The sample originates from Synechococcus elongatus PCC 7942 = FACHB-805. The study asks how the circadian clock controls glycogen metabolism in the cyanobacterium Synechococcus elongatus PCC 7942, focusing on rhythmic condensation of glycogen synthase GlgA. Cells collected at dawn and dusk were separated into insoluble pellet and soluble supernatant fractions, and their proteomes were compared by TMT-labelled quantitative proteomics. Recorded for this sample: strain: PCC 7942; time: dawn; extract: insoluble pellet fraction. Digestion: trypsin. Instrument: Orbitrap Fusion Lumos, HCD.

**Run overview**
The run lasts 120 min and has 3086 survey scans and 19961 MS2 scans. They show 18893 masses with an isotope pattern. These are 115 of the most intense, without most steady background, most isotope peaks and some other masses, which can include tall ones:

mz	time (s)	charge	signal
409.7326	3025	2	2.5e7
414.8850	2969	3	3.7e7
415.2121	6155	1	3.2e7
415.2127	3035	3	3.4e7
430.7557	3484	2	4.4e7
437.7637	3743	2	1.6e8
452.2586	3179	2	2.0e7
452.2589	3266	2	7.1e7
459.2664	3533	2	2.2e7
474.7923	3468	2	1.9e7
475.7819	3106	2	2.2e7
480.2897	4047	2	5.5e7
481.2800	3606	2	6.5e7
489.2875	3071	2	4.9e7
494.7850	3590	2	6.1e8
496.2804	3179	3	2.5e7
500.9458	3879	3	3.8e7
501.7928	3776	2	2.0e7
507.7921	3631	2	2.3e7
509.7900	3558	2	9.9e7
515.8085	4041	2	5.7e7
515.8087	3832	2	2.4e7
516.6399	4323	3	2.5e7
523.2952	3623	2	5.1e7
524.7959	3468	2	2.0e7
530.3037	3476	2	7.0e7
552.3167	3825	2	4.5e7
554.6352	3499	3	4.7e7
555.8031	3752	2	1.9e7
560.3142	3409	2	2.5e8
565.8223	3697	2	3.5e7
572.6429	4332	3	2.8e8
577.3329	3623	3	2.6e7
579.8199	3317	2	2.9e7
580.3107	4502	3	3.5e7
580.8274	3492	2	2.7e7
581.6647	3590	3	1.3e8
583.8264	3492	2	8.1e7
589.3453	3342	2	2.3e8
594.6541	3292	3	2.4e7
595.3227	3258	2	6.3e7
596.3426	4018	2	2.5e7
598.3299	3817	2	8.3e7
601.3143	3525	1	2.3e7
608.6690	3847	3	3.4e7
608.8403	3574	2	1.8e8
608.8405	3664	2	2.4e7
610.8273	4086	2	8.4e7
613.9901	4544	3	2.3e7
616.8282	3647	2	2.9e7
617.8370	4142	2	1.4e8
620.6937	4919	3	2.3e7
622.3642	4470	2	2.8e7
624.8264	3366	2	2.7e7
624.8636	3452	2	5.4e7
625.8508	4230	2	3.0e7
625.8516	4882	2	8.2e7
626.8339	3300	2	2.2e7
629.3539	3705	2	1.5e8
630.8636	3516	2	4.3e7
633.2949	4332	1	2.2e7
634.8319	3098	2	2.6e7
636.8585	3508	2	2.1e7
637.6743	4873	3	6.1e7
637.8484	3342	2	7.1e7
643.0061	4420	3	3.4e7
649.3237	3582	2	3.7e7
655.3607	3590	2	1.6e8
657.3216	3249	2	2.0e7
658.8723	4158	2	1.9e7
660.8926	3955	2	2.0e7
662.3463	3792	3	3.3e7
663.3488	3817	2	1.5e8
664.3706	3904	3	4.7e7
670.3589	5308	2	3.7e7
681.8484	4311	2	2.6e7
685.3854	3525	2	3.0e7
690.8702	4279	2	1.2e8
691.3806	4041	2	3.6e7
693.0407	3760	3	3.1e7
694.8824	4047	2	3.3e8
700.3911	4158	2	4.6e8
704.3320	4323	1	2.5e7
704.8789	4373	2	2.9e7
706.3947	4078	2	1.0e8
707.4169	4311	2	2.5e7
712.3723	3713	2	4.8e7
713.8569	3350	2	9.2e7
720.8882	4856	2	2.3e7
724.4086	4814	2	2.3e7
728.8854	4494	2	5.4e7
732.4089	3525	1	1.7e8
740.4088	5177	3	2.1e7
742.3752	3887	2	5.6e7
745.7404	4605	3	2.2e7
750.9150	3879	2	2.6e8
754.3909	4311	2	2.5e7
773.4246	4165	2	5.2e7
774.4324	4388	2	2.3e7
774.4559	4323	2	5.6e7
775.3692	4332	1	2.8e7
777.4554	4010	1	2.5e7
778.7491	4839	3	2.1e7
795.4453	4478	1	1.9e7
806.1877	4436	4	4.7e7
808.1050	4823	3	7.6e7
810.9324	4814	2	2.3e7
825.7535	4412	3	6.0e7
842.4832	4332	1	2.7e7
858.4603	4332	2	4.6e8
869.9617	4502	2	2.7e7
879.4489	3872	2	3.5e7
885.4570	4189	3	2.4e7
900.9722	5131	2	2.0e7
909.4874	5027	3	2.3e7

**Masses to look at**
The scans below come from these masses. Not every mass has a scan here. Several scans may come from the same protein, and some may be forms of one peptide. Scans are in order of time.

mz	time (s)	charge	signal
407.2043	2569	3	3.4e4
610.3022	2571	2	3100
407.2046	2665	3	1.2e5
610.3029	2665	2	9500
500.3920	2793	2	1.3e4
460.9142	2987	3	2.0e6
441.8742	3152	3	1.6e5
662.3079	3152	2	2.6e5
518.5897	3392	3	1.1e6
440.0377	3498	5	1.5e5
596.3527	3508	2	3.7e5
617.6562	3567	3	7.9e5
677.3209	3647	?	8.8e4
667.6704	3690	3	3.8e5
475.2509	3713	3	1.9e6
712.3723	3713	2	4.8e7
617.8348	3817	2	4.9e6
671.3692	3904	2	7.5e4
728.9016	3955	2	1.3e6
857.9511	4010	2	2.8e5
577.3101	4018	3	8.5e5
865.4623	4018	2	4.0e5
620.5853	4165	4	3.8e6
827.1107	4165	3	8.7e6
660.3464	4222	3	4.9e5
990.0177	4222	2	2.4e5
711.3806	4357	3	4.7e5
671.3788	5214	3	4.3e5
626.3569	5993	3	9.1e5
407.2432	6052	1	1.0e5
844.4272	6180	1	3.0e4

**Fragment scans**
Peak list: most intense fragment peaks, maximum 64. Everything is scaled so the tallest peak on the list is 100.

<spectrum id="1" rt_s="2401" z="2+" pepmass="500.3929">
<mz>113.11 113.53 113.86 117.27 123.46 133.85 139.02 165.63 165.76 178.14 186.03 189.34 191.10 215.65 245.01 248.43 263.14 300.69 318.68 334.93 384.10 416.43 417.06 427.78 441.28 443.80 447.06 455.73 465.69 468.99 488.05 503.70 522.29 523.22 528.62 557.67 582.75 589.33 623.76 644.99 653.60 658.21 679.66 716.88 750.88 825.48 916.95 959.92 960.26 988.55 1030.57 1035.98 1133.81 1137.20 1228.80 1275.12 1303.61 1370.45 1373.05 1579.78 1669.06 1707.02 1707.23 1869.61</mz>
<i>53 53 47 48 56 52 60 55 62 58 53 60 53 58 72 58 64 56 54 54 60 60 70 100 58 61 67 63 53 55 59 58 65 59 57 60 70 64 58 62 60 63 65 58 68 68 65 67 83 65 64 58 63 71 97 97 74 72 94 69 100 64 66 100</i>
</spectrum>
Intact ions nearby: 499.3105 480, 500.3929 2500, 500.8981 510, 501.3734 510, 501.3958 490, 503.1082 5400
Annotation: nothing assigned
Best candidate: unknown

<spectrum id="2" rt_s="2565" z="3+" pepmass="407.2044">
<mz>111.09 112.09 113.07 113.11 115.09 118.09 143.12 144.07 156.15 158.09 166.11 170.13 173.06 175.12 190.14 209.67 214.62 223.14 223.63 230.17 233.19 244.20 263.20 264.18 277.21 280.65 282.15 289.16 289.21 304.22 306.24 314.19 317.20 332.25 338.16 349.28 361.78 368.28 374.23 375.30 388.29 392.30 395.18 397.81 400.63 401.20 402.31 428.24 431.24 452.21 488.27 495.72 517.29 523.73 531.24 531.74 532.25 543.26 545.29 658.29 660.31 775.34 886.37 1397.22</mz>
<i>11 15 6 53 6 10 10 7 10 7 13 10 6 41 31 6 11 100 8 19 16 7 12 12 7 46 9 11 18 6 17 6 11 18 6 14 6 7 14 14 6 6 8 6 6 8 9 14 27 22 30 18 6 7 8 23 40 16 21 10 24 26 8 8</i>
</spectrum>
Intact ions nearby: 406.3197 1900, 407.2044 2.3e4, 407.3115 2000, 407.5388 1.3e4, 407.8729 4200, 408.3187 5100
Annotation: 175.12 y1 | 166.11 y2^2+ | 223.14 y3^2+ | 280.65 y4^2+ | 338.16 y5^2+ | 395.18 y7^2+ | 452.21 y9^2+ | 317.20 b1 | 374.23 b2 | 431.24 b3 | 488.27 b4 | 545.29 b5 | 660.31 b6 | 775.34 b7 | 158.09 y1-NH3 | 314.19 y2-NH3 | 428.24 y3-NH3 | 214.62 y3-NH3^2+ | 543.26 y4-NH3 | 658.29 y5-NH3 | 886.37 y9-NH3 | 517.29 a5 | 401.20 precursor-H2O^3+ | 173.06 int GN[Deamidated] | 112.09 R-NH3 immonium | 230.17 intact tag
Best candidate: [TMT6plex]-SGGGGN[Deamidated]DNRR
Conf.: 99%

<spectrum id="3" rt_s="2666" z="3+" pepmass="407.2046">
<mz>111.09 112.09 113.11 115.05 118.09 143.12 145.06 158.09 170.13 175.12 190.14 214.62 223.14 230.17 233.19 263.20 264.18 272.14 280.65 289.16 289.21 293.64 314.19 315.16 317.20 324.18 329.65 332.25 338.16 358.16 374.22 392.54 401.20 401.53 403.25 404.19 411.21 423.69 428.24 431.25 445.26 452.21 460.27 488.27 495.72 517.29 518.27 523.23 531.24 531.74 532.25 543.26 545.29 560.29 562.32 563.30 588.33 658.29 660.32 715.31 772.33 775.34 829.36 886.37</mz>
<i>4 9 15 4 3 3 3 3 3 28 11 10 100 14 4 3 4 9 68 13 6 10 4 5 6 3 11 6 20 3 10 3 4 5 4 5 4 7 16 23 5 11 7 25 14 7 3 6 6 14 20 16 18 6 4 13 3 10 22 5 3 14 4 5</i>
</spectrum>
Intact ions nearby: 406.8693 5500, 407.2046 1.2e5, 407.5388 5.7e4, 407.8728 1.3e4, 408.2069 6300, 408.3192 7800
The same precursor as scan 2, but 2 min later. Recurring here: that scan's b5, b6, b7, y1, y3^2+, y4^2+, y5^2+ and y9^2+.
Annotation: 175.12 y1 | 445.26 y3 | 223.14 y3^2+ | 560.29 y4 | 280.65 y4^2+ | 338.16 y5^2+ | 423.69 y8^2+ | 452.21 y9^2+ | 317.20 b1 | 374.22 b2 | 431.25 b3 | 488.27 b4 | 545.29 b5 | 660.32 b6 | 775.34 b7 | 158.09 y1-NH3 | 314.19 y2-NH3 | 428.24 y3-NH3 | 214.62 y3-NH3^2+ | 543.26 y4-NH3 | 272.14 y4-NH3^2+ | 658.29 y5-NH3 | 329.65 y5-NH3^2+ | 715.31 y6-NH3 | 358.16 y6-NH3^2+ | 772.33 y7-NH3 | 829.36 y8-NH3 | 886.37 y9-NH3 | 403.25 a3 | 460.27 a4 | 517.29 a5 | 401.20 precursor-H2O^3+ | 115.05 int GG | 112.09 R-NH3 immonium | 230.17 intact tag | 401.53 precursor-H2O^3+ M+1
Best candidate: [TMT6plex]-SGGGGN[Deamidated]DNRR
Conf.: 99%

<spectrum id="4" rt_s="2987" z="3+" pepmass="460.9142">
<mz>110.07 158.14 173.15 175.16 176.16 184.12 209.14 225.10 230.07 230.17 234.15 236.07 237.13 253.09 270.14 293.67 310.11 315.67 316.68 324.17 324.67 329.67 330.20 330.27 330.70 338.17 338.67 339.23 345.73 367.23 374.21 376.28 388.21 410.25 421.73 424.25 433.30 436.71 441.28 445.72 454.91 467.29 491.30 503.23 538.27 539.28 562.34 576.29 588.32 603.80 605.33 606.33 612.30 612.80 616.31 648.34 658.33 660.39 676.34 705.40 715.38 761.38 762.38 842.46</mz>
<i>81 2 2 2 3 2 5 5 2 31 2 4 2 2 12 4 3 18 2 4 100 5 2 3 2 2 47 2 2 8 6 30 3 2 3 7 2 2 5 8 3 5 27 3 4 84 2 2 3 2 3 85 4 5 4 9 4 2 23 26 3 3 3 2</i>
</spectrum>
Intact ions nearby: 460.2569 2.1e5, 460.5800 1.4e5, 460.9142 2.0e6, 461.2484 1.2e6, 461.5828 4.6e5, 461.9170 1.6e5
Annotation: 376.28 y1 | 491.30 y2 | 606.33 y3 | 705.40 y4 | 842.46 y5 | 421.73 y5^2+ | 367.23 b1 | 184.12 b1^2+ | 424.25 b2 | 539.28 b3 | 270.14 b3^2+ | 676.34 b4 | 338.67 b4^2+ | 388.21 b5^2+ | 445.72 b6^2+ | 503.23 b7^2+ | 588.32 y3-H2O | 658.33 b4-H2O | 329.67 b4-H2O^2+ | 436.71 b6-H2O^2+ | 339.23 a1 | 648.34 a4 | 454.91 precursor-H2O^3+ | 209.14 int HV-CO | 225.10 int DH-CO | 237.13 int HV | 253.09 int DH | 310.11 int GDH | 110.07 H immonium | 230.17 intact tag
Best candidate: [TMT6plex]-HGDHVDDK[TMT6plex]
Conf.: 99%

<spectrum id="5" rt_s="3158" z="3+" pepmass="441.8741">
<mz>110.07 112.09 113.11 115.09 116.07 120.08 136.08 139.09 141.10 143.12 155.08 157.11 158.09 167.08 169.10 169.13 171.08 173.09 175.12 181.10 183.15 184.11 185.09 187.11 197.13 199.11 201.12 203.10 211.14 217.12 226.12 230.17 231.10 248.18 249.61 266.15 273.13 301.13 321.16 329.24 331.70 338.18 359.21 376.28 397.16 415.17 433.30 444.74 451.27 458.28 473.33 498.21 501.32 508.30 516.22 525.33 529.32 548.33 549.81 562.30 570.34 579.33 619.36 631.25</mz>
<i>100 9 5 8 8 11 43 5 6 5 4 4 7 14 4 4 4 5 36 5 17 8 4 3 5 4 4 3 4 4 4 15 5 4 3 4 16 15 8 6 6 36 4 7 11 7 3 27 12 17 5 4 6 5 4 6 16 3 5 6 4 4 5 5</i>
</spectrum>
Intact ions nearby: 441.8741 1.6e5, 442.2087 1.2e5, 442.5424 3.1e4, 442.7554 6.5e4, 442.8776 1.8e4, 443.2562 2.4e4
Annotation: 175.12 y1 | 338.18 y2 | 451.27 y3 | 579.33 y4 | 301.13 b2 | 415.17 b3 | 516.22 b4 | 631.25 b5 | 157.11 y1-H2O | 158.09 y1-NH3 | 321.16 y2-NH3 | 562.30 y4-NH3 | 397.16 b3-H2O | 498.21 b4-H2O | 249.61 b4-H2O^2+ | 273.13 a2 | 110.07 H immonium | 112.09 R-NH3 immonium | 136.08 Y immonium
Best candidate: HYNTDNQIYR
Conf.: 99%

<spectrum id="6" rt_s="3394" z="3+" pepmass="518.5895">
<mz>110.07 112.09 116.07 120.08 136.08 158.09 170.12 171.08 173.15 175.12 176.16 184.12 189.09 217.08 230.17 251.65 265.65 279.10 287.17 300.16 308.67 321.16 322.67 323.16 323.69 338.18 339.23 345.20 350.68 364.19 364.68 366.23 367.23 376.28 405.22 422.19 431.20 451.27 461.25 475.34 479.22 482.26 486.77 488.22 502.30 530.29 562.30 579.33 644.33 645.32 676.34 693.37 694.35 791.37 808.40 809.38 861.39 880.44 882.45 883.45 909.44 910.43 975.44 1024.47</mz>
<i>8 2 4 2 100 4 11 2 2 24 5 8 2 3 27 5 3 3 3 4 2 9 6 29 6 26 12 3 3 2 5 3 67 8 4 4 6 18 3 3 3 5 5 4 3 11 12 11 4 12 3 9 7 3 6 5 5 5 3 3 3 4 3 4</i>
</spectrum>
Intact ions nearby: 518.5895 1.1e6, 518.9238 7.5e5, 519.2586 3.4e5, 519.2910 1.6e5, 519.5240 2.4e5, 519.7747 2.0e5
Relative to scan 5, this peptide measures about 230.15 Da heavier. Shared peaks include that scan's y1, y2, y3 and y4. Shifted by that mass: scan 5's b3 to 645.32, b5 to 861.39.
Annotation: 175.12 y1 | 338.18 y2 | 451.27 y3 | 579.33 y4 | 693.37 y5 | 808.40 y6 | 909.44 y7 | 1024.47 y8 | 367.23 b1 | 184.12 b1^2+ | 530.29 b2 | 265.65 b2^2+ | 645.32 b3 | 323.16 b3^2+ | 861.39 b5 | 431.20 b5^2+ | 975.44 b6 | 488.22 b6^2+ | 158.09 y1-NH3 | 321.16 y2-NH3 | 562.30 y4-NH3 | 676.34 y5-NH3 | 791.37 y6-NH3 | 364.68 b4-H2O^2+ | 422.19 b5-H2O^2+ | 479.22 b6-H2O^2+ | 339.23 a1 | 502.30 a2 | 189.09 int N[Deamidated]T-CO | 217.08 int N[Deamidated]T | 279.10 int YN[Deamidated] | 405.22 int QIY | 110.07 H immonium | 112.09 R-NH3 immonium | 136.08 Y immonium | 230.17 intact tag | 910.43 y7 M+1
Best candidate: [TMT6plex]-HYN[Deamidated]TDNQIYR
Conf.: 98%

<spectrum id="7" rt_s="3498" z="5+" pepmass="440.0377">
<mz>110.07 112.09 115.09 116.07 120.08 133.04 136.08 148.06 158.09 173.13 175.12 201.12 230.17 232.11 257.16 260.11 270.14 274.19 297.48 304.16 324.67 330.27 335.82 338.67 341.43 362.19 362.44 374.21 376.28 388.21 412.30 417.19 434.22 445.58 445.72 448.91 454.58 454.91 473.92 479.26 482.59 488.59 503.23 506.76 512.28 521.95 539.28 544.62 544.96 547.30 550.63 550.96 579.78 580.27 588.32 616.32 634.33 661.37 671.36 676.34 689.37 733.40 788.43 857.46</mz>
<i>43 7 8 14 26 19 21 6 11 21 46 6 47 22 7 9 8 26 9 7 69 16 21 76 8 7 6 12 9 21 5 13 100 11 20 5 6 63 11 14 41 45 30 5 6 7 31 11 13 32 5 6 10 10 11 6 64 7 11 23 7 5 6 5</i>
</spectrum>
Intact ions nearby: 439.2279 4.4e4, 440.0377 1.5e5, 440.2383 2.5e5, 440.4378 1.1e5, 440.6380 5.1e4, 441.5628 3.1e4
Against scan 4, the neutral mass is about 815.43 Da heavier. The peaks in common include scan 4's b3, b3^2+, b4, b4^2+, b5^2+, b6^2+ and b7^2+.
Annotation: 175.12 y1 | 274.19 y2 | 434.22 y3 | 547.30 y4 | 634.33 y5 | 733.40 y6 | 539.28 b3 | 270.14 b3^2+ | 676.34 b4 | 338.67 b4^2+ | 388.21 b5^2+ | 445.72 b6^2+ | 297.48 b6^3+ | 503.23 b7^2+ | 335.82 b7^3+ | 454.91 b8^3+ | 488.59 b9^3+ | 550.63 b11^3+ | 588.32 b12^3+ | 158.09 y1-NH3 | 257.16 y2-NH3 | 417.19 y3-NH3 | 616.32 y5-H2O | 173.13 int TV-CO | 201.12 int TV | 232.11 int C[Carbamidomethyl]V-CO | 260.11 int C[Carbamidomethyl]V | 689.37 int DDK[TMT6plex]T | 110.07 H immonium | 112.09 R-NH3 immonium | 133.04 C(cam) immonium | 230.17 intact tag | 550.96 b11^3+ M+1
Best candidate: [TMT6plex]-HGDHVDDK[TMT6plex]TVSLC[Carbamidomethyl]VR
Conf.: 99%

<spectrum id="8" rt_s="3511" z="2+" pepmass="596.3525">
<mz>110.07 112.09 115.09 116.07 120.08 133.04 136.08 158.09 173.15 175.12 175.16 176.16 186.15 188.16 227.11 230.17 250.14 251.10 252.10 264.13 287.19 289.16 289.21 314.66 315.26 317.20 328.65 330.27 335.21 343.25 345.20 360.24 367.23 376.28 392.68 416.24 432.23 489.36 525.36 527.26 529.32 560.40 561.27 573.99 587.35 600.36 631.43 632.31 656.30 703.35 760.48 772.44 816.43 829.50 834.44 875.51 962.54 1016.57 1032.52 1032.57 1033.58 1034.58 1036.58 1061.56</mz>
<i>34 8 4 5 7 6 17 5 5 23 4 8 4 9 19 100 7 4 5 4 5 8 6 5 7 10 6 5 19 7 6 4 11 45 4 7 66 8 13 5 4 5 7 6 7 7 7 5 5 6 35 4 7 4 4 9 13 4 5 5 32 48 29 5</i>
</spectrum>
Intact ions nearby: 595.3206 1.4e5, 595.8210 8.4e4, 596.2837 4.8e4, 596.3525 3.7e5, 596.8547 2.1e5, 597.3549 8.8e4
Annotation: 376.28 y1 | 489.36 y2 | 560.40 y3 | 631.43 y4 | 760.48 y5 | 875.51 y6 | 317.20 b1 | 432.23 b2 | 561.27 b3 | 632.31 b4 | 703.35 b5 | 816.43 b6 | 289.21 a1 | 587.35 precursor-H2O^2+ | 230.17 intact tag
Best candidate: [TMT6plex]-SN[Deamidated]EAALK[TMT6plex]
Conf.: 99%

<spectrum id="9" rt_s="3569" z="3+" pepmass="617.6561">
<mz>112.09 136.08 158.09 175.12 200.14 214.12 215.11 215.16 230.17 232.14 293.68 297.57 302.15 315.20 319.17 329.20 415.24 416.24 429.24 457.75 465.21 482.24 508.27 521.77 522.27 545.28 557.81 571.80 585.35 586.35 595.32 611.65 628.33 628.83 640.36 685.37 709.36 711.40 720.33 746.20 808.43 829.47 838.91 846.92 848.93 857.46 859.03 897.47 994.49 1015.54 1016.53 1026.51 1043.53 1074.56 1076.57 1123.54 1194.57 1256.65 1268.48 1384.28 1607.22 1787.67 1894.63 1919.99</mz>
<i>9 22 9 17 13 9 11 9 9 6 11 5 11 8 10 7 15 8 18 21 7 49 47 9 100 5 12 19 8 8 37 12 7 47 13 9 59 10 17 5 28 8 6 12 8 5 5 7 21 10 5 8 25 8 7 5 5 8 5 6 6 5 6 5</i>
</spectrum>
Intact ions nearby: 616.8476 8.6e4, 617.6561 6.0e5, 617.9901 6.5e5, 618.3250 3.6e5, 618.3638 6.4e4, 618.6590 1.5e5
Annotation: 175.12 y1 | 232.14 y2 | 319.17 y3 | 482.24 y4 | 595.32 y5 | 709.36 y6 | 808.43 y7 | 994.49 y9 | 1123.54 y10 | 1194.57 y11 | 586.35 b3 | 293.68 b3^2+ | 329.20 b4^2+ | 857.46 b6 | 429.24 b6^2+ | 457.75 b7^2+ | 1043.53 b8 | 522.27 b8^2+ | 571.80 b9^2+ | 1256.65 b10 | 628.83 b10^2+ | 685.37 b11^2+ | 158.09 y1-NH3 | 215.11 y2-NH3 | 302.15 y3-NH3 | 465.21 y4-NH3 | 640.36 b4-NH3 | 711.40 b5-NH3 | 897.47 b7-NH3 | 1026.51 b8-NH3 | 829.47 a6 | 1015.54 a8 | 611.65 precursor-H2O^3+ | 214.12 int VN | 112.09 R-NH3 immonium | 136.08 Y immonium | 230.17 intact tag | 1016.53 a8 M+1
Best candidate: [TMT6plex]-RAEAAEGEVNLYSGR
Conf.: 99%

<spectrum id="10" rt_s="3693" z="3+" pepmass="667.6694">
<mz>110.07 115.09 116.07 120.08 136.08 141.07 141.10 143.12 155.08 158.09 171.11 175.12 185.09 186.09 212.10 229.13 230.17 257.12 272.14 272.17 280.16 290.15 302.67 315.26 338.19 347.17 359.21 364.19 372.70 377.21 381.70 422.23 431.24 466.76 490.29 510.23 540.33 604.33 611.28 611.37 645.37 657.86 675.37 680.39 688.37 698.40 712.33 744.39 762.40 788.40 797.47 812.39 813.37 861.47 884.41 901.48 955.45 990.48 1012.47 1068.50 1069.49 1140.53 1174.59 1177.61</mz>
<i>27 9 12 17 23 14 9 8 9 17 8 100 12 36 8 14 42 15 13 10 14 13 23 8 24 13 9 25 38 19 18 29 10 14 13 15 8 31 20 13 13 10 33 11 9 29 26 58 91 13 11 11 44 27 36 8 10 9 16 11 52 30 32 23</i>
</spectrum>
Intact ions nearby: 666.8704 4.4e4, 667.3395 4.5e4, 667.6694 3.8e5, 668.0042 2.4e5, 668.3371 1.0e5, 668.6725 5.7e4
Annotation: 175.12 y1 | 290.15 y2 | 347.17 y3 | 510.23 y4 | 611.28 y5 | 712.33 y6 | 813.37 y7 | 884.41 y8 | 955.45 y9 | 1012.47 y10 | 1069.49 y11 | 1140.53 y12 | 377.21 b1 | 490.29 b2 | 604.33 b3 | 675.37 b4 | 762.40 b5 | 861.47 b6 | 158.09 y1-NH3 | 272.14 y2-H2O | 540.33 b3-CH4SO | 611.37 b4-CH4SO | 698.40 b5-CH4SO | 744.39 b5-H2O | 797.47 b6-CH4SO | 143.12 int VA-CO | 171.11 int VA | 186.09 int NA | 257.12 int AGGA | 136.08 Y immonium | 230.17 intact tag
Best candidate: [TMT6plex]-M[Oxidation]LNASVAGGAATTTYGN[Deamidated]R
Conf.: 98%

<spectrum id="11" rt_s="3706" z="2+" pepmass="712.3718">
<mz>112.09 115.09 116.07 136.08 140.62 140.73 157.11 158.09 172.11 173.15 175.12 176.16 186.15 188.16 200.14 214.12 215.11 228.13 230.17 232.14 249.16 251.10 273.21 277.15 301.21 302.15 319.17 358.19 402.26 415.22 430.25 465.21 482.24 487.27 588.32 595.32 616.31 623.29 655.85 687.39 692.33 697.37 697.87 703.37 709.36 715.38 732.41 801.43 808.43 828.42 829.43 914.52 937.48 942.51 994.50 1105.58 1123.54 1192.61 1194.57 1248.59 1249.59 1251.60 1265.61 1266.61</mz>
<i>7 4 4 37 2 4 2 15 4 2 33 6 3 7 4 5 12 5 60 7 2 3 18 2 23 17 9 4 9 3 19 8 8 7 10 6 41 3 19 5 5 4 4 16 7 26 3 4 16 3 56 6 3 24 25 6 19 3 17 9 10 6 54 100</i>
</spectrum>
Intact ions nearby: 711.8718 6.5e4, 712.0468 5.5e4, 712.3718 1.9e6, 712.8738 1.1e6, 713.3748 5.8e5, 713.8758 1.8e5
Relative to scan 9, the neutral mass is about 427.22 Da lighter. The peaks in common include scan 9's y2, y3, y4, y5, y6, y7, y9 and y10. Moved by the same mass: that scan's b6 to 430.25 (b2 here), b8 to 616.31 (b4 here), b10 to 829.43 (b6 here).
Annotation: 175.12 y1 | 232.14 y2 | 319.17 y3 | 482.24 y4 | 595.32 y5 | 709.36 y6 | 808.43 y7 | 937.48 y8 | 994.50 y9 | 1123.54 y10 | 301.21 b1 | 430.25 b2 | 487.27 b3 | 616.31 b4 | 715.38 b5 | 829.43 b6 | 942.51 b7 | 1105.58 b8 | 1192.61 b9 | 157.11 y1-H2O | 158.09 y1-NH3 | 215.11 y2-NH3 | 302.15 y3-NH3 | 465.21 y4-NH3 | 692.33 y6-NH3 | 697.37 b5-H2O | 273.21 a1 | 402.26 a2 | 588.32 a4 | 687.39 a5 | 801.43 a6 | 914.52 a7 | 703.37 precursor-H2O^2+ | 200.14 int NL-CO | 214.12 int VN | 228.13 int NL | 249.16 int LY-CO | 251.10 int YS | 277.15 int LY | 112.09 R-NH3 immonium | 136.08 Y immonium | 230.17 intact tag
Best candidate: [TMT6plex]-AEGEVNLYSGR
Conf.: 99%

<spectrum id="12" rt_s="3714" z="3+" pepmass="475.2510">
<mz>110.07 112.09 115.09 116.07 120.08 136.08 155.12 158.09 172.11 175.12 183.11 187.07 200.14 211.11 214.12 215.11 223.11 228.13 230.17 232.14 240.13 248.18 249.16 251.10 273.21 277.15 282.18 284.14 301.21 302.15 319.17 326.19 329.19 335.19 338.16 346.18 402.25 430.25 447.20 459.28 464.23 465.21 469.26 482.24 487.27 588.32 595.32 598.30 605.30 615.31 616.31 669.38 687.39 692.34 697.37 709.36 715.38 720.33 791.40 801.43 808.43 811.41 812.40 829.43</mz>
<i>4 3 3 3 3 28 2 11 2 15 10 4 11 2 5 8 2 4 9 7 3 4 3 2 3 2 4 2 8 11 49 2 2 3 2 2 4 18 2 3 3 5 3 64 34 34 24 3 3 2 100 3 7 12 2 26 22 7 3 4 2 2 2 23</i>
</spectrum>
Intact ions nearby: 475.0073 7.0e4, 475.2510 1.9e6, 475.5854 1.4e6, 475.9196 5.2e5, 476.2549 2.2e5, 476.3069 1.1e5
Same neutral mass as scan 11, in a different charge state and at about the same time. The peaks in common include that scan's b6, y1, y2, y3, y4, y5, y6 and y7.
Annotation: 175.12 y1 | 232.14 y2 | 319.17 y3 | 482.24 y4 | 595.32 y5 | 709.36 y6 | 808.43 y7 | 301.21 b1 | 430.25 b2 | 487.27 b3 | 616.31 b4 | 715.38 b5 | 829.43 b6 | 158.09 y1-NH3 | 215.11 y2-NH3 | 302.15 y3-NH3 | 464.23 y4-H2O | 465.21 y4-NH3 | 692.34 y6-NH3 | 346.18 y6-H2O^2+ | 791.40 y7-NH3 | 598.30 b4-H2O | 697.37 b5-H2O | 811.41 b6-H2O | 812.40 b6-NH3 | 273.21 a1 | 402.25 a2 | 459.28 a3 | 588.32 a4 | 687.39 a5 | 801.43 a6 | 187.07 int EG | 200.14 int NL-CO | 214.12 int VN | 223.11 int YS-CO | 228.13 int NL | 249.16 int LY-CO | 251.10 int YS | 277.15 int LY | 112.09 R-NH3 immonium | 136.08 Y immonium | 230.17 intact tag
Best candidate: [TMT6plex]-AEGEVNLYSGR
Conf.: 99%

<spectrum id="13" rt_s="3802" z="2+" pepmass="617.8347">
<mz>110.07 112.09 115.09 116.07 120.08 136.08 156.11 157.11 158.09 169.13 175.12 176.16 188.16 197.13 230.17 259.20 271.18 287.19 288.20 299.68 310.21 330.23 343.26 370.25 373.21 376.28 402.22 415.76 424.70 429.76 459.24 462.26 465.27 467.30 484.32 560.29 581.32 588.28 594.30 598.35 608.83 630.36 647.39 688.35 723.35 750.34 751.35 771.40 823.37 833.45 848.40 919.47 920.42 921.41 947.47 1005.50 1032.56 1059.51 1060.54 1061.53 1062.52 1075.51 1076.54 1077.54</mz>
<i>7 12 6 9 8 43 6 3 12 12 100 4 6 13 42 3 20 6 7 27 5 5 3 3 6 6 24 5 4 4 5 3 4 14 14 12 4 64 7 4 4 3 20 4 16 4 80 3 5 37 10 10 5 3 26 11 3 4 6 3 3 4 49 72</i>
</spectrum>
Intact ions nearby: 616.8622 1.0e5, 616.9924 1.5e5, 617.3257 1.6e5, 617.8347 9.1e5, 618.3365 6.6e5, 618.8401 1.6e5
Annotation: 175.12 y1 | 288.20 y2 | 484.32 y4 | 647.39 y5 | 833.45 y7 | 287.19 b1 | 402.22 b2 | 459.24 b3 | 588.28 b4 | 751.35 b5 | 848.40 b6 | 947.47 b7 | 157.11 y1-H2O | 158.09 y1-NH3 | 271.18 y2-NH3 | 370.25 y3-NH3 | 467.30 y4-NH3 | 630.36 y5-NH3 | 259.20 a1 | 560.29 a4 | 723.35 a5 | 919.47 a7 | 608.83 precursor-H2O^2+ | 169.13 int PV-CO | 197.13 int PV | 310.21 int PVL | 112.09 R-NH3 immonium | 136.08 Y immonium | 230.17 intact tag
Best candidate: [TMT6plex]-GN[Deamidated]GEYPVLR
Conf.: 99%

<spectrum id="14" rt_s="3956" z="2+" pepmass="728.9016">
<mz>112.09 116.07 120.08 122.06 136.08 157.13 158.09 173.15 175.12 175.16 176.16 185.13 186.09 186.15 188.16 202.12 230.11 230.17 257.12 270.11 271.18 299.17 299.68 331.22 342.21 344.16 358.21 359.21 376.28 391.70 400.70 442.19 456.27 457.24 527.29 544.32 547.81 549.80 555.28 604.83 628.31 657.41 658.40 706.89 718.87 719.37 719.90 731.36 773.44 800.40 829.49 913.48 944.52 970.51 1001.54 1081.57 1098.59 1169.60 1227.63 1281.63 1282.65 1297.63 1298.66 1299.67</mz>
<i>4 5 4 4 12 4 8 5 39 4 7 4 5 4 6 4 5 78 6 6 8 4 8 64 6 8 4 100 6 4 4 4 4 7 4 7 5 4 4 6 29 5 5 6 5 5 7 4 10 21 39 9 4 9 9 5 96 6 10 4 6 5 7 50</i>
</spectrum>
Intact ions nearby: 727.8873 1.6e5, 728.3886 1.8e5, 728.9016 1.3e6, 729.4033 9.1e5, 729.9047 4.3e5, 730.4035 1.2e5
Annotation: 175.12 y1 | 544.32 y5 | 657.41 y6 | 829.49 y8 | 944.52 y9 | 1001.54 y10 | 549.80 y11^2+ | 359.21 b1 | 456.27 b2 | 628.31 b4 | 800.40 b6 | 913.48 b7 | 970.51 b8 | 1169.60 b10 | 158.09 y1-NH3 | 271.18 y2-NH3 | 342.21 y3-NH3 | 527.29 y5-NH3 | 331.22 a1 | 719.90 precursor-H2O^2+ | 157.13 int AL-CO | 185.13 int AL | 186.09 int GQ | 257.12 int GQA | 270.11 int PGD | 299.17 int LGQ | 442.19 int PGDTA | 555.28 int PGDTAL | 112.09 R-NH3 immonium | 230.17 intact tag
Best candidate: [TMT6plex]-EPGDTALGQALR
Conf.: 99%

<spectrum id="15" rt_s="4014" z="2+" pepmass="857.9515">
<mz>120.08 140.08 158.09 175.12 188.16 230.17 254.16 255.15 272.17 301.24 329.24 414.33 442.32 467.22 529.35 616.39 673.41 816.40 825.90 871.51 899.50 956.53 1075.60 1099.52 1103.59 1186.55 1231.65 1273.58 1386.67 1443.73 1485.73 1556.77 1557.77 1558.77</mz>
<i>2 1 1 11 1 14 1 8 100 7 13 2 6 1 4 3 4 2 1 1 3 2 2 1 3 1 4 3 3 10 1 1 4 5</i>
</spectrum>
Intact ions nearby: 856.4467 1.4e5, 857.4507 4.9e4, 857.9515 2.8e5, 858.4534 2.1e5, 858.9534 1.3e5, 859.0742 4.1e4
Annotation: 175.12 y1 | 272.17 y2 | 816.40 y7 | 1099.52 y10 | 1186.55 y11 | 1273.58 y12 | 1386.67 y13 | 329.24 b1 | 442.32 b2 | 529.35 b3 | 616.39 b4 | 673.41 b5 | 899.50 b7 | 956.53 b8 | 1103.59 b9 | 1231.65 b10 | 1443.73 b12 | 158.09 y1-NH3 | 254.16 y2-H2O | 255.15 y2-NH3 | 467.22 y4-NH3 | 301.24 a1 | 414.33 a2 | 871.51 a7 | 1075.60 a9 | 120.08 F immonium | 230.17 intact tag
Best candidate: [TMT6plex]-VISSGPEGFQPDPR
Conf.: 99%

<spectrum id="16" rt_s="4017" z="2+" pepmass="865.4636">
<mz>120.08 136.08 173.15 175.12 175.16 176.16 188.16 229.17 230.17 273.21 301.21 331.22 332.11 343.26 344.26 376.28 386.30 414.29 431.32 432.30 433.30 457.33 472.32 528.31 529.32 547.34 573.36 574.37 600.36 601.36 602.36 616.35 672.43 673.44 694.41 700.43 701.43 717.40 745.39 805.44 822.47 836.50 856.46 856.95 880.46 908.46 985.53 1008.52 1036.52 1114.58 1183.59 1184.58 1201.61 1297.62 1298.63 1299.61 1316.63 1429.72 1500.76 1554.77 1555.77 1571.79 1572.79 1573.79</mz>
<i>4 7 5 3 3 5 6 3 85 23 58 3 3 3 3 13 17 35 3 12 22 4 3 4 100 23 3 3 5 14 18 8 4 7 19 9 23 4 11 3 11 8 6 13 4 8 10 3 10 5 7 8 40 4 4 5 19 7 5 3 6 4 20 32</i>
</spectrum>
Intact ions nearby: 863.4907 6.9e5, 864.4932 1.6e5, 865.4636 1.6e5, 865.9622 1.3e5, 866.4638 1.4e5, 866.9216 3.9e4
Annotation: 376.28 y1 | 433.30 y2 | 547.34 y3 | 694.41 y4 | 822.47 y5 | 985.53 y6 | 1114.58 y7 | 1201.61 y8 | 1316.63 y9 | 1429.72 y10 | 301.21 b1 | 414.29 b2 | 529.32 b3 | 616.35 b4 | 745.39 b5 | 908.46 b6 | 1036.52 b7 | 1183.59 b8 | 1297.62 b9 | 805.44 y5-NH3 | 1184.58 y8-NH3 | 1298.63 y9-H2O | 1299.61 y9-NH3 | 273.21 a1 | 386.30 a2 | 717.40 a5 | 880.46 a6 | 1008.52 a7 | 856.46 precursor-H2O^2+ | 856.95 precursor-NH3^2+ | 332.11 int N[Deamidated]SE | 120.08 F immonium | 136.08 Y immonium | 230.17 intact tag
Best candidate: [TMT6plex]-AIN[Deamidated]SEYQFNGK[TMT6plex]
Conf.: 99%

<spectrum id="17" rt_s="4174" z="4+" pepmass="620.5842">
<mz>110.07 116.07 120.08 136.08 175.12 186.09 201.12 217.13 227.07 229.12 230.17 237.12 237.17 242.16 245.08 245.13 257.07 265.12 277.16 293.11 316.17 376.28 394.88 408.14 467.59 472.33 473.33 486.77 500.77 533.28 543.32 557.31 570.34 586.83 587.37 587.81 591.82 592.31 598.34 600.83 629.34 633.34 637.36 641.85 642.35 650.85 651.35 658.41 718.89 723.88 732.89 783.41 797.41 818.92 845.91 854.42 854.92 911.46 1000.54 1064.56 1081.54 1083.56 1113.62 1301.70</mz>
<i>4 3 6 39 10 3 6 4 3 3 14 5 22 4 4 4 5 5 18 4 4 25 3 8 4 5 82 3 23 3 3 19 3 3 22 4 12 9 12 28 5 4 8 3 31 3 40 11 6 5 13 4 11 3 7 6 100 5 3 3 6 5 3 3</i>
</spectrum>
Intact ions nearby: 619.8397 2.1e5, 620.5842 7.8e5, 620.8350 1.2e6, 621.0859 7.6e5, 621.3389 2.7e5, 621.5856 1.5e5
Annotation: 376.28 y1 | 473.33 y2 | 237.17 y2^2+ | 587.37 y3 | 658.41 y4 | 1000.54 b7 | 500.77 b7^2+ | 1113.62 b8 | 557.31 b8^2+ | 600.83 b9^2+ | 1301.70 b10 | 651.35 b10^2+ | 732.89 b11^2+ | 797.41 b12^2+ | 854.92 b13^2+ | 911.46 b14^2+ | 570.34 y3-NH3 | 591.82 b9-H2O^2+ | 592.31 b9-NH3^2+ | 642.35 b10-H2O^2+ | 723.88 b11-H2O^2+ | 845.91 b13-H2O^2+ | 186.09 int NA | 201.12 int LS | 227.07 int ED-H2O | 229.12 int DL | 237.12 int TY-CO | 245.08 int ED | 265.12 int TY | 293.11 int YE | 408.14 int YED | 136.08 Y immonium | 230.17 intact tag
Best candidate: [TMT6plex]-DRVNASQLSTYEDLANPK[TMT6plex]
Conf.: 99%

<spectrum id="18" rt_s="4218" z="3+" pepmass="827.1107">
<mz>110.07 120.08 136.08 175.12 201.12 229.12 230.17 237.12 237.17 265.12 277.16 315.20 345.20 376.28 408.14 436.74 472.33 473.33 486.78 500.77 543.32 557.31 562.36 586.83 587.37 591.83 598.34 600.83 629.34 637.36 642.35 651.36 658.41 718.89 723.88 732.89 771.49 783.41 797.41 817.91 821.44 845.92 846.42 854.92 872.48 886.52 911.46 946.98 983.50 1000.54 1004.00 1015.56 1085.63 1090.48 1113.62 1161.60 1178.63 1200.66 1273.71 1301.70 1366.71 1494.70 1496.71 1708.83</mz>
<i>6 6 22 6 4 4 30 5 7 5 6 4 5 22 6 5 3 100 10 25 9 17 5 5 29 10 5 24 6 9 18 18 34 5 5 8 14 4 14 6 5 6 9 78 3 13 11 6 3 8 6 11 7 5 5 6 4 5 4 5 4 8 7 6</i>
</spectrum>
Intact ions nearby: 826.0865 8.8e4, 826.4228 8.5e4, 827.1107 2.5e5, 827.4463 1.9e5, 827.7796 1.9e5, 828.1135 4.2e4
The same neutral mass as scan 17, in a different charge state. Recurring here: that scan's b12^2+, b13^2+, b14^2+, y1, y2, y2^2+, y3 and y4.
Annotation: 376.28 y1 | 473.33 y2 | 237.17 y2^2+ | 587.37 y3 | 658.41 y4 | 771.49 y5 | 886.52 y6 | 1015.56 y7 | 1178.63 y8 | 1366.71 y10 | 345.20 b1 | 872.48 b6 | 436.74 b6^2+ | 1000.54 b7 | 500.77 b7^2+ | 1113.62 b8 | 557.31 b8^2+ | 1200.66 b9 | 600.83 b9^2+ | 1301.70 b10 | 651.36 b10^2+ | 732.89 b11^2+ | 797.41 b12^2+ | 1708.83 b13 | 854.92 b13^2+ | 911.46 b14^2+ | 946.98 b15^2+ | 1004.00 b16^2+ | 1161.60 y8-NH3 | 983.50 b7-NH3 | 591.83 b9-H2O^2+ | 642.35 b10-H2O^2+ | 723.88 b11-H2O^2+ | 845.92 b13-H2O^2+ | 846.42 b13-NH3^2+ | 1085.63 a8 | 1273.71 a10 | 821.44 precursor-NH3^3+ | 201.12 int LS | 229.12 int DL | 237.12 int TY-CO | 265.12 int TY | 408.14 int YED | 136.08 Y immonium | 230.17 intact tag
Best candidate: [TMT6plex]-DRVNASQLSTYEDLANPK[TMT6plex]
Conf.: 99%

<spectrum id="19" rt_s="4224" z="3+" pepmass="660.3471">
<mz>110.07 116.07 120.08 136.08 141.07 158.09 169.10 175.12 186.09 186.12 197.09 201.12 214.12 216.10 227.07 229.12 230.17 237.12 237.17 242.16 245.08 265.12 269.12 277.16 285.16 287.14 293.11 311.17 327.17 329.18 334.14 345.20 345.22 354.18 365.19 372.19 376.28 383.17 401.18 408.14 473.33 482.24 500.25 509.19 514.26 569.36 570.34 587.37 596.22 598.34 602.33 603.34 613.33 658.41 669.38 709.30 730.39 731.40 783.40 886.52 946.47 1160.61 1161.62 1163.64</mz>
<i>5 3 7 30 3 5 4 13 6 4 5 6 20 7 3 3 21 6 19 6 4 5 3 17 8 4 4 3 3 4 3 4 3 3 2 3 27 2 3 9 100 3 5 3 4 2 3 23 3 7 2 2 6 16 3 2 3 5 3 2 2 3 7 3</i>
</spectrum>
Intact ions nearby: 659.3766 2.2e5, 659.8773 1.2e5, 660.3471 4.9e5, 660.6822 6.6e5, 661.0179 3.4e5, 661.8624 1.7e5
Compared with scan 17, the neutral mass is about 500.29 Da lighter. The peaks in common include that scan's y1, y2, y2^2+, y3 and y4. Moved by the same mass: that scan's b7 to 500.25 (b5 here), b8 to 613.33 (b6 here).
Annotation: 376.28 y1 | 473.33 y2 | 237.17 y2^2+ | 587.37 y3 | 658.41 y4 | 886.52 y6 | 214.12 b2 | 285.16 b3 | 372.19 b4 | 500.25 b5 | 613.33 b6 | 569.36 y3-H2O | 570.34 y3-NH3 | 1160.61 y8-H2O | 731.40 y11-H2O^2+ | 197.09 b2-NH3 | 354.18 b4-H2O | 482.24 b5-H2O | 783.40 b8-H2O | 946.47 b9-H2O | 186.12 a2 | 158.09 int NA-CO | 186.09 int NA | 201.12 int LS | 216.10 int SQ | 227.07 int ED-H2O | 229.12 int DL | 237.12 int TY-CO | 245.08 int ED | 265.12 int TY | 269.12 int ASQ-H2O | 287.14 int ASQ | 293.11 int YE | 311.17 int SQL-H2O | 329.18 int SQL | 401.18 int NASQ | 408.14 int YED | 509.19 int TYED | 136.08 Y immonium | 230.17 intact tag
Best candidate: VNASQLSTYEDLANPK[TMT6plex]
Conf.: 99%

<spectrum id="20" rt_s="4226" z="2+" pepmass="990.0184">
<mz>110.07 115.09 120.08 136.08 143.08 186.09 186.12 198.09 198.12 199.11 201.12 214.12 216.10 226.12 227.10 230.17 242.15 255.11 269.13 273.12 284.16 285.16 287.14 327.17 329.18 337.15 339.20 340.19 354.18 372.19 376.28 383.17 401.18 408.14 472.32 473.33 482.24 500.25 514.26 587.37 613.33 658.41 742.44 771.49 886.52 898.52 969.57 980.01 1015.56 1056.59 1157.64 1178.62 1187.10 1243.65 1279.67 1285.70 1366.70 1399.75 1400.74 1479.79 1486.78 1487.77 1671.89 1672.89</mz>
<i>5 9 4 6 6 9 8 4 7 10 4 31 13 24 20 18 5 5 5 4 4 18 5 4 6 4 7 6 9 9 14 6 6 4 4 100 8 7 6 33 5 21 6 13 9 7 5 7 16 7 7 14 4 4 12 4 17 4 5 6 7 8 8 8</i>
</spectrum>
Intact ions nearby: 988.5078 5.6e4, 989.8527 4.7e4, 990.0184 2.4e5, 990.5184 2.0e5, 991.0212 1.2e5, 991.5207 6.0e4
Same neutral mass as scan 19, at another charge and at about the same time. Shared peaks include scan 19's b4, b5, b6, y1, y2, y3, y4 and y6.
Annotation: 376.28 y1 | 473.33 y2 | 587.37 y3 | 658.41 y4 | 771.49 y5 | 886.52 y6 | 1015.56 y7 | 1178.62 y8 | 1279.67 y9 | 1366.70 y10 | 1479.79 y11 | 214.12 b2 | 285.16 b3 | 372.19 b4 | 500.25 b5 | 613.33 b6 | 354.18 b4-H2O | 482.24 b5-H2O | 186.12 a2 | 186.09 int NA | 198.09 int SQ-H2O | 201.12 int LS | 216.10 int SQ | 242.15 int QL | 255.11 int NAS-H2O | 269.13 int ASQ-H2O | 273.12 int NAS | 287.14 int ASQ | 329.18 int SQL | 401.18 int NASQ | 408.14 int YED | 136.08 Y immonium | 230.17 intact tag
Best candidate: VNASQLSTYEDLANPK[TMT6plex]
Conf.: 99%

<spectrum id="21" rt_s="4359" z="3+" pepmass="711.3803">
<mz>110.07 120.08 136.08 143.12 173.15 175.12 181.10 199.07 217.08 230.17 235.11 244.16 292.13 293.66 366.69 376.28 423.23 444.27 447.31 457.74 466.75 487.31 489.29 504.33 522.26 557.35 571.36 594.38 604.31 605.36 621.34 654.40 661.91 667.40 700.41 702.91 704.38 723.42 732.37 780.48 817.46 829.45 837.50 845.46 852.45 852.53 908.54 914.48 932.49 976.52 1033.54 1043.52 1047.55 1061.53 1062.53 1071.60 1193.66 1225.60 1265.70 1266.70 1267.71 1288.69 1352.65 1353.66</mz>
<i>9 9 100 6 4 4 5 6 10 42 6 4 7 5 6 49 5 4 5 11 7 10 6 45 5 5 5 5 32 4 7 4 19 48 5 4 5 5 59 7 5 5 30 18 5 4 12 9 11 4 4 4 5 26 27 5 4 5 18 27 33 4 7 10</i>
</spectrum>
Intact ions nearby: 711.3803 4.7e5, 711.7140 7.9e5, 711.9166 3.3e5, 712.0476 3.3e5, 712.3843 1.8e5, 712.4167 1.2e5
Annotation: 376.28 y1 | 504.33 y2 | 667.40 y3 | 780.48 y4 | 837.50 y5 | 908.54 y6 | 1071.60 y7 | 489.29 b3 | 604.31 b4 | 732.37 b5 | 845.46 b6 | 932.49 b7 | 1061.53 b8 | 1352.65 b11 | 487.31 y2-NH3 | 244.16 y2-NH3^2+ | 914.48 b7-H2O | 1043.52 b8-H2O | 704.38 a5 | 817.46 a6 | 1033.54 a8 | 199.07 int TD-H2O | 217.08 int TD | 235.11 int YA | 292.13 int YQ | 136.08 Y immonium | 230.17 intact tag | 1062.53 b8 M+1 | 1353.66 b11 M+1
Best candidate: [TMT6plex]-TGTDQISEYAGLYQK[TMT6plex]
Conf.: 99%

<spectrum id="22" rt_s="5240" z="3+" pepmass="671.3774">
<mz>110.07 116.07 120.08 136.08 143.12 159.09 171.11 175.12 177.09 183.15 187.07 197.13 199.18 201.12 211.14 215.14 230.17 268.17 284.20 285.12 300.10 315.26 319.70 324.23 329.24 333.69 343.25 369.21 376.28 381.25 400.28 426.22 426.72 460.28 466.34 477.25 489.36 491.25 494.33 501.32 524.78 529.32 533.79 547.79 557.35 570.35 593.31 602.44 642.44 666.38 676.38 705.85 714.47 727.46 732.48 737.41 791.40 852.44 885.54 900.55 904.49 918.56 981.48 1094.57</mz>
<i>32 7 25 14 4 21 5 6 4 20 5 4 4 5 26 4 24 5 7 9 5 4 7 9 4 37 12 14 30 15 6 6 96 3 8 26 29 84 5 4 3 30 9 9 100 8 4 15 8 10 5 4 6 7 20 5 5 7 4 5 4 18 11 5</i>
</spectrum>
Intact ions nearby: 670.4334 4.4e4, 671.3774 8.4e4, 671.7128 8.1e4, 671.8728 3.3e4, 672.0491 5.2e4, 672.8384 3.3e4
Annotation: nothing assigned
Best candidate: unidentified

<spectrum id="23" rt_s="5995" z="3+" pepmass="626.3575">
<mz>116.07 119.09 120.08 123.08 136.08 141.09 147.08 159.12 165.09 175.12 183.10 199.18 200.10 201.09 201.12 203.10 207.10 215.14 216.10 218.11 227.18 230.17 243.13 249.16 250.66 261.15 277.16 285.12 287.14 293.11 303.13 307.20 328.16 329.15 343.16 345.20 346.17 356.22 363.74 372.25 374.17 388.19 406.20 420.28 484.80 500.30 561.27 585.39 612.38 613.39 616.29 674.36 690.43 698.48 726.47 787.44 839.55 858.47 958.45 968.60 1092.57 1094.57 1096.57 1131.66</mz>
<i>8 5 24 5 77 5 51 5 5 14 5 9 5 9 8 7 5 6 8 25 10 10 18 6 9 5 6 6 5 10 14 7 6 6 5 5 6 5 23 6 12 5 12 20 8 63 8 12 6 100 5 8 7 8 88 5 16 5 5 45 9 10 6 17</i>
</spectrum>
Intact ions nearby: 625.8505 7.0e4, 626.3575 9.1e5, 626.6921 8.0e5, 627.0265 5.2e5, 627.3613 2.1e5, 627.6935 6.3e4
Annotation: 147.08 y1 | 218.11 y2 | 346.17 y3 | 372.25 b2 | 500.30 b3 | 613.39 b4 | 726.47 b5 | 839.55 b6 | 968.60 b7 | 1131.66 b8 | 200.10 y2-H2O | 201.09 y2-NH3 | 328.16 y3-H2O | 329.15 y3-NH3 | 616.29 y6-NH3 | 585.39 a4 | 698.48 a5 | 199.18 int LL-CO | 201.12 int LS | 215.14 int LE-CO | 216.10 int SQ | 227.18 int LL | 243.13 int LE | 249.16 int YL-CO | 277.16 int YL | 285.12 int SSQ-H2O | 287.14 int SQA | 293.11 int EY | 303.13 int SSQ | 356.22 int LLE | 374.17 int SSQA | 388.19 int LEY-H2O | 406.20 int LEY | 136.08 Y immonium | 230.17 intact tag
Best candidate: [TMT6plex]-AAQLLLEYLLSSQAQ
Conf.: 99%

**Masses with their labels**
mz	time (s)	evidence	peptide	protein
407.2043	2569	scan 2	[TMT6plex]-SGGGGN[Deamidated]DNRR	RNA-binding region RNP-1 (Q31Q47)
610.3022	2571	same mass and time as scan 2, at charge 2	[TMT6plex]-SGGGGN[Deamidated]DNRR	RNA-binding region RNP-1 (Q31Q47)
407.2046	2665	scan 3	[TMT6plex]-SGGGGN[Deamidated]DNRR	RNA-binding region RNP-1 (Q31Q47)
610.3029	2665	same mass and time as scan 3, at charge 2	[TMT6plex]-SGGGGN[Deamidated]DNRR	RNA-binding region RNP-1 (Q31Q47)
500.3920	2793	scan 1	no label	-
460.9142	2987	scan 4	[TMT6plex]-HGDHVDDK[TMT6plex]	Ferredoxin--NADP reductase (Q31PL1)
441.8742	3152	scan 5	HYNTDNQIYR	idiA
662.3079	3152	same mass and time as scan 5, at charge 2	HYNTDNQIYR	idiA
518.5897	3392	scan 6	[TMT6plex]-HYN[Deamidated]TDNQIYR	idiA
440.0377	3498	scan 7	[TMT6plex]-HGDHVDDK[TMT6plex]TVSLC[Carbamidomethyl]VR	Ferredoxin--NADP reductase (Q31PL1)
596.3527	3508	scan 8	[TMT6plex]-SN[Deamidated]EAALK[TMT6plex]	ndhB
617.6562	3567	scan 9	[TMT6plex]-RAEAAEGEVNLYSGR	idiA
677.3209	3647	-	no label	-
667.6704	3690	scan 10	[TMT6plex]-M[Oxidation]LNASVAGGAATTTYGN[Deamidated]R	Ferredoxin--NADP reductase (Q31PL1)
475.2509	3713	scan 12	[TMT6plex]-AEGEVNLYSGR	idiA
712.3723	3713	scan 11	[TMT6plex]-AEGEVNLYSGR	idiA
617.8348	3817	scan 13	[TMT6plex]-GN[Deamidated]GEYPVLR	idiA
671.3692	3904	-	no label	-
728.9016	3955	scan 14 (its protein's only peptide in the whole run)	[TMT6plex]-EPGDTALGQALR	tmk (rests on one peptide)
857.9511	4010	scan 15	[TMT6plex]-VISSGPEGFQPDPR	RNA-binding region RNP-1 (Q31Q47)
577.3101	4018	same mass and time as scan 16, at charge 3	[TMT6plex]-AIN[Deamidated]SEYQFNGK[TMT6plex]	Ferredoxin--NADP reductase (Q31PL1)
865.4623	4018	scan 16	[TMT6plex]-AIN[Deamidated]SEYQFNGK[TMT6plex]	Ferredoxin--NADP reductase (Q31PL1)
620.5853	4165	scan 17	[TMT6plex]-DRVNASQLSTYEDLANPK[TMT6plex]	idiA
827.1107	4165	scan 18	[TMT6plex]-DRVNASQLSTYEDLANPK[TMT6plex]	idiA
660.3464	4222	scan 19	VNASQLSTYEDLANPK[TMT6plex]	idiA
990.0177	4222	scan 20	VNASQLSTYEDLANPK[TMT6plex]	idiA
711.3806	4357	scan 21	[TMT6plex]-TGTDQISEYAGLYQK[TMT6plex]	ndhB
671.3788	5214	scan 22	no label	-
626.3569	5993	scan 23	[TMT6plex]-AAQLLLEYLLSSQAQ	idiA
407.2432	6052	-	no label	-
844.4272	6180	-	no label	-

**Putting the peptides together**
- Scans 2, 3 and 15: 2 peptides of RNA-binding region RNP-1 (Synpcc7942_0790, Q31Q47). These scans cover residues 94-103 and 111-124 of its 142 residues.
- Scans 4, 7, 10 and 16: 4 peptides of Ferredoxin--NADP reductase (Synpcc7942_0978, Q31PL1). These scans cover residues 1-18, 187-201 and 276-286 of its 403 residues.
- Scans 5, 6, 9, 11, 12, 13, 17, 18, 19, 20 and 23: 7 peptides of Iron deficiency-induced protein A (idiA, Q31L64). These scans cover residues 33-57, 151-168, 288-302 and 308-316 of its 357 residues.
- Scans 8 and 21: 2 peptides of NAD(P)H-quinone oxidoreductase subunit 2 (ndhB, P29801). These scans cover residues 159-165 and 355-369 of its 521 residues.